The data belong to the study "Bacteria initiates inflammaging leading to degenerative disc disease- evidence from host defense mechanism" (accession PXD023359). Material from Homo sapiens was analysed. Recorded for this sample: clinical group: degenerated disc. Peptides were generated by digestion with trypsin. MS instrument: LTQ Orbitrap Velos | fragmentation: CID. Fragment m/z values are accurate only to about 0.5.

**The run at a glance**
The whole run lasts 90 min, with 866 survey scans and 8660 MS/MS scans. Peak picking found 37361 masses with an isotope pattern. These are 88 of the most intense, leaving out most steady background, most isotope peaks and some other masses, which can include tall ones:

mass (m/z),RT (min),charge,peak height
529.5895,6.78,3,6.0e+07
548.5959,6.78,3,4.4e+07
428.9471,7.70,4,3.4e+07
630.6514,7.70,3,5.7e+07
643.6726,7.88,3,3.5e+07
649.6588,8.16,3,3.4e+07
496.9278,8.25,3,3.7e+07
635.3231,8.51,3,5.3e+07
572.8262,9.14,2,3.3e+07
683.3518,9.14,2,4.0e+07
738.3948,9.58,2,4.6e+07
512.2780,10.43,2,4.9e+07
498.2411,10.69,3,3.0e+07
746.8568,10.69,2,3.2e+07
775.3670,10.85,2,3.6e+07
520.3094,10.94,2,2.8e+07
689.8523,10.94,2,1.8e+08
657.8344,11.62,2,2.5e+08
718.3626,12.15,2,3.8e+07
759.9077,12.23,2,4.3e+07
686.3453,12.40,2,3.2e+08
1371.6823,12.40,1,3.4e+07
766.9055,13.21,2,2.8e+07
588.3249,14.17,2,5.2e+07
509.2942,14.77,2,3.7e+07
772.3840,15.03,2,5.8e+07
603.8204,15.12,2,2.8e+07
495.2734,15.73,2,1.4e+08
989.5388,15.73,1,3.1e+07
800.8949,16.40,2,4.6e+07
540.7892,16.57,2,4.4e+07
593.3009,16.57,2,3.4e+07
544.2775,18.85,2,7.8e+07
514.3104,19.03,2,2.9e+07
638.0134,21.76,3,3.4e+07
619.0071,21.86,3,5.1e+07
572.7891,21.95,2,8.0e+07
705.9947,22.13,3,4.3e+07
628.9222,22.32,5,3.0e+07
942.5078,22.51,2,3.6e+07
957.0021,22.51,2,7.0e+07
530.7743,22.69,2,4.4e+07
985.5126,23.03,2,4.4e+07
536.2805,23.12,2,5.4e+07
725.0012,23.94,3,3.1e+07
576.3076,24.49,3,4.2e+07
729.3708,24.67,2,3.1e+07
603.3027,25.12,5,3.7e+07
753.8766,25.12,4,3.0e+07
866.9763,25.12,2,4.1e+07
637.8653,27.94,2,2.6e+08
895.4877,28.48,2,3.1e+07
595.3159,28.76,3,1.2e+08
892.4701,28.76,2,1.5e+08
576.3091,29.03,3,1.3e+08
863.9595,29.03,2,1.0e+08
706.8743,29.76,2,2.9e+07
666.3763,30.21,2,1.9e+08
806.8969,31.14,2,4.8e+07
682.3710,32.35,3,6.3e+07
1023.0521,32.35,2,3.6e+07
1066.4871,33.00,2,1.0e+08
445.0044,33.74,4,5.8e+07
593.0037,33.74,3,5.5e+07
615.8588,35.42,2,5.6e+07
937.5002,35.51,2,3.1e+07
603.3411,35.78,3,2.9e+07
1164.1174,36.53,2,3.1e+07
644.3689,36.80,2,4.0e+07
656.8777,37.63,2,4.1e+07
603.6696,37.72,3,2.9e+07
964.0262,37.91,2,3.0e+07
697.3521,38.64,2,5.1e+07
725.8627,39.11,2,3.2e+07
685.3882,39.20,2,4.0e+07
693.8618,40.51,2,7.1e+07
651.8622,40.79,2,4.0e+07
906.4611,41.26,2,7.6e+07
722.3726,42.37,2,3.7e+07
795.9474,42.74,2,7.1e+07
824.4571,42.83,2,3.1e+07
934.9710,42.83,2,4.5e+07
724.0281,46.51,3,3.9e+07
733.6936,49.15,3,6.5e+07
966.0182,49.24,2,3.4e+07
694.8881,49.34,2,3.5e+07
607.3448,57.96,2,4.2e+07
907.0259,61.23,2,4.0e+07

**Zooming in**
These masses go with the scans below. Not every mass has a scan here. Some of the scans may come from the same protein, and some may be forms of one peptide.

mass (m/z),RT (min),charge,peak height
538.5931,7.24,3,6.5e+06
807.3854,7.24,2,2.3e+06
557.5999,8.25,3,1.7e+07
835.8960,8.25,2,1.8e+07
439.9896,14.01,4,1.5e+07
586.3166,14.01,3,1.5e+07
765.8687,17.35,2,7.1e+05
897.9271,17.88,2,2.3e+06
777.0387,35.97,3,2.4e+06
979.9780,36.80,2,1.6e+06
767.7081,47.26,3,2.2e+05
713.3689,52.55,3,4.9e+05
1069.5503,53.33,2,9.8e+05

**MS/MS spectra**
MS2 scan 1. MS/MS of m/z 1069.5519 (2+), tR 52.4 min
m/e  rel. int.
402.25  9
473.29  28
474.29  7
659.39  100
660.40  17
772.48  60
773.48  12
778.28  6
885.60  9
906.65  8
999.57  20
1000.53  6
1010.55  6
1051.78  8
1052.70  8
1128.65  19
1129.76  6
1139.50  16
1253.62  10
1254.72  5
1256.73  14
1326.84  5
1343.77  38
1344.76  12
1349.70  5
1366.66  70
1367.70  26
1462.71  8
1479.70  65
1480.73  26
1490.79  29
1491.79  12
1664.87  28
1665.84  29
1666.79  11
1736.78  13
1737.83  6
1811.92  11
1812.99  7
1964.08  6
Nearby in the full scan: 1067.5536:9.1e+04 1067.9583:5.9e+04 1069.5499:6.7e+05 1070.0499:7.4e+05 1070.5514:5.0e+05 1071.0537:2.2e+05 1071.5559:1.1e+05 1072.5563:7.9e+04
Peptide call: (+57.02)-LGVFC(+71.04)FSQENIIWANLR (prob. 70%)
Peak assignments: 402.25 (y3), 473.29 (y4), 474.29 (b4), 659.39 (y5), 660.40 (y5 13C), 772.48 (y6), 773.48 (y6 13C), 885.60 (y7), 906.65 (y14++), 999.57 (y8), 1000.53 (y8 13C), 1010.55 (b8), 1128.65 (y9), 1129.76 (y9 13C), 1139.50 (b9), 1253.62 (b10), 1254.72 (b10 13C), 1256.73 (y10), 1326.84 (y11-NH3), 1343.77 (y11), 1344.76 (y11 13C), 1349.70 (b11-NH3), 1366.66 (b11), 1367.70 (b11 13C), 1462.71 (b12-NH3), 1479.70 (b12), 1480.73 (b12 13C), 1490.79 (y12), 1491.79 (y12 13C), 1664.87 (y13), 1665.84 (b13), 1666.79 (b13 13C), 1736.78 (b14), 1737.83 (b14 13C), 1811.92 (y14), 1812.99 (y14 13C), 1964.08 (b16)

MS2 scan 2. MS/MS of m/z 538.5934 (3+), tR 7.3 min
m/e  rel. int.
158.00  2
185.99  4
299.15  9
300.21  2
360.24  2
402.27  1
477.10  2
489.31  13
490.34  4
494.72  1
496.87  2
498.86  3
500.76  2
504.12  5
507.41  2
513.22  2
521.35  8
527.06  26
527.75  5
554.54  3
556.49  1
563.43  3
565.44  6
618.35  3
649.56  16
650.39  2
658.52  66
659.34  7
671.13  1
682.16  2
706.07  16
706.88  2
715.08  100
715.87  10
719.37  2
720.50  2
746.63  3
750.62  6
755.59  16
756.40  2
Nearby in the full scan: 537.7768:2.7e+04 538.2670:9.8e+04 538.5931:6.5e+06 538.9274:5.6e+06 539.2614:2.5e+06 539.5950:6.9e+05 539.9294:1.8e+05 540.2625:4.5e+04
Peptide call: NALWHTGDTESQVR (prob. 99%)
Peak assignments: 185.99 (b2), 299.15 (b3), 489.31 (y4), 490.34 (y4 13C), 498.86 (b9++), 563.43 (b10++), 565.44 (y10++), 618.35 (y5), 649.56 (y11-H2O++), 658.52 (y11++), 706.07 (y12-H2O++), 715.08 (y12++), 719.37 (y6), 750.62 (y13++)

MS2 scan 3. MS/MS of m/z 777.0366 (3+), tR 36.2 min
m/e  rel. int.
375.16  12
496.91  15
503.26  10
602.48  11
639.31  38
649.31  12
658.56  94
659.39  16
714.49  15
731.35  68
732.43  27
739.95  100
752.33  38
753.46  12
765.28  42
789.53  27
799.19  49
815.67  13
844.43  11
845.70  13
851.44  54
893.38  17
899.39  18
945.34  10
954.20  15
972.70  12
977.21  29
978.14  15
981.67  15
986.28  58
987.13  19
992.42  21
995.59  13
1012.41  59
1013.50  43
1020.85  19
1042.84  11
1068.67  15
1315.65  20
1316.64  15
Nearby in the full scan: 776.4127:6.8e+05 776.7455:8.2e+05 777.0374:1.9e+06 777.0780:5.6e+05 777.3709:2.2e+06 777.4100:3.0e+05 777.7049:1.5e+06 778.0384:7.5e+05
Peptide call: (+57.02)-FYEGPELVADSNVVLDTTM(+15.99)R (prob. 35%)
Peak assignments: 496.91 (b8++), 639.31 (y5), 739.95 (b13++), 752.33 (y6), 753.46 (y6 13C), 789.53 (b14++), 851.44 (y7), 893.38 (b7), 954.20 (b17++), 981.67 (y18++), 992.42 (b8), 995.59 (b18-H2O++)

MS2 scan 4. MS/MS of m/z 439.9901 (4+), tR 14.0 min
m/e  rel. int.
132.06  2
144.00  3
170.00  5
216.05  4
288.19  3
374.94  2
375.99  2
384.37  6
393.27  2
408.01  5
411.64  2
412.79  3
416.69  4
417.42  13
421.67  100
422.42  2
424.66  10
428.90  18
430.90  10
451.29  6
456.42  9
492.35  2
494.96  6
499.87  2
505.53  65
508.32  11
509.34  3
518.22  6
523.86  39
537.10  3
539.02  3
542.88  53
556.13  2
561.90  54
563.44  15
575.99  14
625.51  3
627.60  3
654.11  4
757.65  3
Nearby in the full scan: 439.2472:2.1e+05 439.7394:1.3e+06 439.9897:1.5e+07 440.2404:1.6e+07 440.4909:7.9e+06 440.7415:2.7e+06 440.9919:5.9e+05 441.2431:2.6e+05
Peptide call: (+57.02)-WFLQHRPQVGYIR (prob. 85%)
Peak assignments: 216.05 (a1), 288.19 (y2), 416.69 (y7++), 451.29 (y3), 456.42 (y11+++), 494.96 (y8++), 505.53 (y12+++), 508.32 (y4), 509.34 (y4 13C), 563.44 (y9++), 575.99 (b8++), 625.51 (b9++), 627.60 (y10++), 654.11 (b10++), 757.65 (y12++)

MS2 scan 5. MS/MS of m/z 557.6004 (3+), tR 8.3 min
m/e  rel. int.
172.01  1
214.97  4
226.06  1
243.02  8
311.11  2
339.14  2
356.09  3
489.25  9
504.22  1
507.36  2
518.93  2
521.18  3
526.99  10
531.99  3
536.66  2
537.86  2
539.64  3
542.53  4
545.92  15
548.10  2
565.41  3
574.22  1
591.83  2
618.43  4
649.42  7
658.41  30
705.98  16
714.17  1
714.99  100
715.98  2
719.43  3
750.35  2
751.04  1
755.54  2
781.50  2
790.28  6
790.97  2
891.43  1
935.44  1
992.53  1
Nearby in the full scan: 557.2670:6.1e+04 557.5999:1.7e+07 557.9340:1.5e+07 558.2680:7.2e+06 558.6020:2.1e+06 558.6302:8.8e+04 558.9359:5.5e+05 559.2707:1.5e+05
Compared with scan 2, the neutral mass is about 57.02 Da heavier. The peaks in common include scan 2's y4, y5, y6, y10++, y11++, y12++ and y13++. Moved by the same mass, divided by the ion's charge: that scan's b2 to 243.02, b3 to 356.09, b9++ to 526.99, b10++ to 591.83.
Peptide call: (+57.02)-NALWHTGDTESQVR (prob. 80%)
Peak assignments: 243.02 (b2), 356.09 (b3), 489.25 (y4), 526.99 (b9++), 542.53 (b4), 565.41 (y10++), 591.83 (b10++), 618.43 (y5), 649.42 (y11-H2O++), 658.41 (y11++), 705.98 (y12-H2O++), 714.99 (y12++), 719.43 (y6), 750.35 (y13++), 891.43 (y8)

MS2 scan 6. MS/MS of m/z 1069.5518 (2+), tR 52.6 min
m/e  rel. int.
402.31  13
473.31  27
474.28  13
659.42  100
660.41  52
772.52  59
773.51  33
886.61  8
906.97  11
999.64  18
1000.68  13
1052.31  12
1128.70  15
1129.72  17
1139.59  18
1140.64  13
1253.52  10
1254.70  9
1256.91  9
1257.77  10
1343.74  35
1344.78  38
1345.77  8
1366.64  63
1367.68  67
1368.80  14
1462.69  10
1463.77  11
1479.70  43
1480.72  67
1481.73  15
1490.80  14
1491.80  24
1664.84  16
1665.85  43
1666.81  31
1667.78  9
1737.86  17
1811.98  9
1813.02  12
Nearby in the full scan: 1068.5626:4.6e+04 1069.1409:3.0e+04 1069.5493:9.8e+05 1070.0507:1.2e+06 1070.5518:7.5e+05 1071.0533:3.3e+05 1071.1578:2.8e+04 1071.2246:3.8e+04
Peptide call: (+57.02)-LGVFC(+71.04)FSQENIIWANLR (prob. 75%)
Peak assignments: 402.31 (y3), 473.31 (y4), 474.28 (b4), 659.42 (y5), 660.41 (y5 13C), 772.52 (y6), 773.51 (y6 13C), 999.64 (y8), 1000.68 (y8 13C), 1128.70 (y9), 1139.59 (b9), 1140.64 (b9 13C), 1253.52 (b10), 1254.70 (b10 13C), 1343.74 (y11), 1366.64 (b11), 1367.68 (b11 13C), 1462.69 (b12-NH3), 1463.77 (b12-NH3 13C), 1479.70 (b12), 1490.80 (y12), 1664.84 (y13), 1665.85 (b13), 1666.81 (b13 13C), 1811.98 (y14), 1813.02 (y14 13C)

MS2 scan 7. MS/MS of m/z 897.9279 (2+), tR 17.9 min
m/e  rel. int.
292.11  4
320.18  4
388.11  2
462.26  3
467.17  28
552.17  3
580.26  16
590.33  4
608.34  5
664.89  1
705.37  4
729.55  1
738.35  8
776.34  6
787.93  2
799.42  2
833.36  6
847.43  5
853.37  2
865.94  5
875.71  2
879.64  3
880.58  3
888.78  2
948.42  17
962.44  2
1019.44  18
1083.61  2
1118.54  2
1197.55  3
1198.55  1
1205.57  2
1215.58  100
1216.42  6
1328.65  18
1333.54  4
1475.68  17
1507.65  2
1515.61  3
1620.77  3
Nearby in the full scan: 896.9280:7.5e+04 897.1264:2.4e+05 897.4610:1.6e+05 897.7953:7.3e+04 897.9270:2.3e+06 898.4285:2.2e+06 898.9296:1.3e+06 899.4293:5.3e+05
Peptide call: (+57.02)-YVM(+15.99)LPVADQDQC(+71.04)IR (prob. 85%)
Peak assignments: 292.11 (a2), 320.18 (b2), 462.26 (y3), 467.17 (b3), 552.17 (a4), 580.26 (b4), 590.33 (y4), 608.34 (y10++), 705.37 (y5), 738.35 (y12++), 776.34 (b6), 833.36 (y6), 847.43 (b7), 948.42 (y7), 962.44 (b8), 1019.44 (y8), 1118.54 (y9), 1197.55 (y10-H2O), 1205.57 (b10), 1215.58 (y10), 1216.42 (y10 13C), 1328.65 (y11), 1333.54 (b11), 1475.68 (y12), 1507.65 (b12), 1620.77 (b13)

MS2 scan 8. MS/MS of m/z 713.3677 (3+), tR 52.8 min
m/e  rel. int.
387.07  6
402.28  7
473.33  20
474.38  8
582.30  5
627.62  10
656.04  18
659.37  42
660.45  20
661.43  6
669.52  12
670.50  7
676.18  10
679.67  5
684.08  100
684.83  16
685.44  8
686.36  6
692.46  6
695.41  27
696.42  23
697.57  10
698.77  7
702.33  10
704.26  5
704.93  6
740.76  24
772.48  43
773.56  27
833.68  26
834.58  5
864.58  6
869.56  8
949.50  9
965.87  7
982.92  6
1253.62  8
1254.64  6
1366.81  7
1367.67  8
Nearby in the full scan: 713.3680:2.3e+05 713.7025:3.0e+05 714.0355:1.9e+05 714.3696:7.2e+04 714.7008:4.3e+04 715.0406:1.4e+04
Peptide call: (+57.02)-LGVFC(+71.04)FSQENIIWANLR (prob. 30%)
Peak assignments: 402.28 (y3), 473.33 (y4), 627.62 (b10++), 659.37 (y5), 660.45 (y5 13C), 684.08 (b11++), 740.76 (b12++), 772.48 (y6), 773.56 (y6 13C), 833.68 (b13++), 864.58 (b7-H2O), 1253.62 (b10), 1254.64 (b10 13C), 1366.81 (b11)

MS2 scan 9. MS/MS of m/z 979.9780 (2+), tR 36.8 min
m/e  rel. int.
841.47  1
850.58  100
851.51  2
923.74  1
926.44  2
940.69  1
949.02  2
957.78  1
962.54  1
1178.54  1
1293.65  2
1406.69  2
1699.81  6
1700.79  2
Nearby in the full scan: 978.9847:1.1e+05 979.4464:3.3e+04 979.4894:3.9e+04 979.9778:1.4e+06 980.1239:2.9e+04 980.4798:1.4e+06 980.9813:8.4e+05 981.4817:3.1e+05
Peptide call: (+57.02)-TTPPVLDSDGSFFLYSR (prob. 35%)
Peak assignments: 850.58 (y15++), 1293.65 (y11), 1699.81 (y15), 1700.79 (y15 13C)

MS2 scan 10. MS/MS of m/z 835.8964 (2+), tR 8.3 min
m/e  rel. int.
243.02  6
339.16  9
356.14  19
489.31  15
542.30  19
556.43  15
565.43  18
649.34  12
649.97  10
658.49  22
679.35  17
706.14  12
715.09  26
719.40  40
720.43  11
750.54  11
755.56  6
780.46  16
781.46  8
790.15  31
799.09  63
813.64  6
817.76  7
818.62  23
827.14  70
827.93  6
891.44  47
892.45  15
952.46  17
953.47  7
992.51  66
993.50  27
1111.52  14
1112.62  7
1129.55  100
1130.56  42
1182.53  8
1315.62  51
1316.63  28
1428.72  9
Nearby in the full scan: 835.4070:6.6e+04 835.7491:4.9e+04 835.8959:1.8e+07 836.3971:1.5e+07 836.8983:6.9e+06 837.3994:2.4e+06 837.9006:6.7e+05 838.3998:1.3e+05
Against scan 2, this peptide measures about 57.02 Da heavier. Shared peaks include scan 2's y4, y6, y10++, y11++, y12++ and y13++. Moved by the same mass: scan 2's b2 to 243.02, b3 to 356.14.
Peptide call: (+57.02)-NALWHTGDTESQVR (prob. 90%)
Peak assignments: 243.02 (b2), 339.16 (b3-NH3), 356.14 (b3), 489.31 (y4), 542.30 (b4), 556.43 (y10-H2O++), 565.43 (y10++), 649.34 (y11-H2O++), 658.49 (y11++), 679.35 (b5), 715.09 (y12++), 719.40 (y6), 720.43 (y6 13C), 750.54 (y13++), 780.46 (b6), 781.46 (b6 13C), 827.14 (prec-H2O++), 891.44 (y8), 892.45 (y8 13C), 952.46 (b8), 953.47 (b8 13C), 992.51 (y9), 993.50 (y9 13C), 1111.52 (y10-H2O), 1129.55 (y10), 1130.56 (y10 13C), 1182.53 (b10), 1315.62 (y11), 1316.63 (y11 13C), 1428.72 (y12)

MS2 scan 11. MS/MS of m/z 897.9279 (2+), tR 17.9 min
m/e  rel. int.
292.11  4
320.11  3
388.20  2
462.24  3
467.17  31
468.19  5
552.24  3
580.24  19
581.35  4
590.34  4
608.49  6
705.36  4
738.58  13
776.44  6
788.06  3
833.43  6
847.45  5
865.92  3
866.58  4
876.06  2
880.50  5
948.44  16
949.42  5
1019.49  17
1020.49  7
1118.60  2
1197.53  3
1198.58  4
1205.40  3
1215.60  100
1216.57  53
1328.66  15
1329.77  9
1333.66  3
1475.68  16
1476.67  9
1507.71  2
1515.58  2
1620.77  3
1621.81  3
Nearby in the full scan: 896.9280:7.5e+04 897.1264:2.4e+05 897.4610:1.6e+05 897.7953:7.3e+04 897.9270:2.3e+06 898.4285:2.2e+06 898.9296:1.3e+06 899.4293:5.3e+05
Same precursor as scan 7 and at about the same time. Recurring here: scan 7's y7, y8, y9, y10, y10++, y11, y12 and y12++.
Peptide call: (+57.02)-YVM(+15.99)LPVADQDQC(+71.04)IR (prob. 85%)
Peak assignments: 292.11 (a2), 320.11 (b2), 462.24 (y3), 467.17 (b3), 468.19 (b3 13C), 552.24 (a4), 580.24 (b4), 581.35 (b4 13C), 590.34 (y4), 608.49 (y10++), 705.36 (y5), 738.58 (y12++), 776.44 (b6), 788.06 (y13++), 833.43 (y6), 847.45 (b7), 948.44 (y7), 949.42 (y7 13C), 1019.49 (y8), 1020.49 (y8 13C), 1118.60 (y9), 1197.53 (y10-H2O), 1198.58 (y10-NH3), 1215.60 (y10), 1216.57 (y10 13C), 1328.66 (y11), 1329.77 (y11 13C), 1333.66 (b11), 1475.68 (y12), 1476.67 (y12 13C), 1507.71 (b12), 1620.77 (b13), 1621.81 (b13 13C)

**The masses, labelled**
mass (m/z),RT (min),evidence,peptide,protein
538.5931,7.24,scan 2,NALWHTGDTESQVR,COMP
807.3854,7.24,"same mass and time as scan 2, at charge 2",NALWHTGDTESQVR,COMP
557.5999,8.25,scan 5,(+57.02)-NALWHTGDTESQVR (uncertain),"COMP, if the peptide is right"
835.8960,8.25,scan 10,(+57.02)-NALWHTGDTESQVR,COMP
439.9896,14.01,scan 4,(+57.02)-WFLQHRPQVGYIR,COMP (or a close relative)
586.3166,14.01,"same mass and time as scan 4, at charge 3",(+57.02)-WFLQHRPQVGYIR,COMP (or a close relative)
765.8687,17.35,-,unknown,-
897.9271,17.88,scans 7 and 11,(+57.02)-YVM(+15.99)LPVADQDQC(+71.04)IR,HP
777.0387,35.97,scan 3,(+57.02)-FYEGPELVADSNVVLDTTM(+15.99)R (only a guess),"COMP, if the peptide is right"
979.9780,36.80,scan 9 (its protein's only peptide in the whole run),(+57.02)-TTPPVLDSDGSFFLYSR (only a guess),"IGHG4, if the peptide is right (rests on one peptide)"
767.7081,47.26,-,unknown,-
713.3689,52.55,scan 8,(+57.02)-LGVFC(+71.04)FSQENIIWANLR (only a guess),"COMP, if the peptide is right"
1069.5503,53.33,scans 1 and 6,(+57.02)-LGVFC(+71.04)FSQENIIWANLR (uncertain),"COMP, if the peptide is right"

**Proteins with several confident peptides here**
- Scans 2, 4 and 10: 2 peptides of Cartilage oligomeric matrix protein (COMP, P49747). These scans cover residues 652-665 and 684-696 of its 757 residues. 1 of the peptides could also come from a close relative. Scans 1, 3, 5, 6 and 8 may belong here too.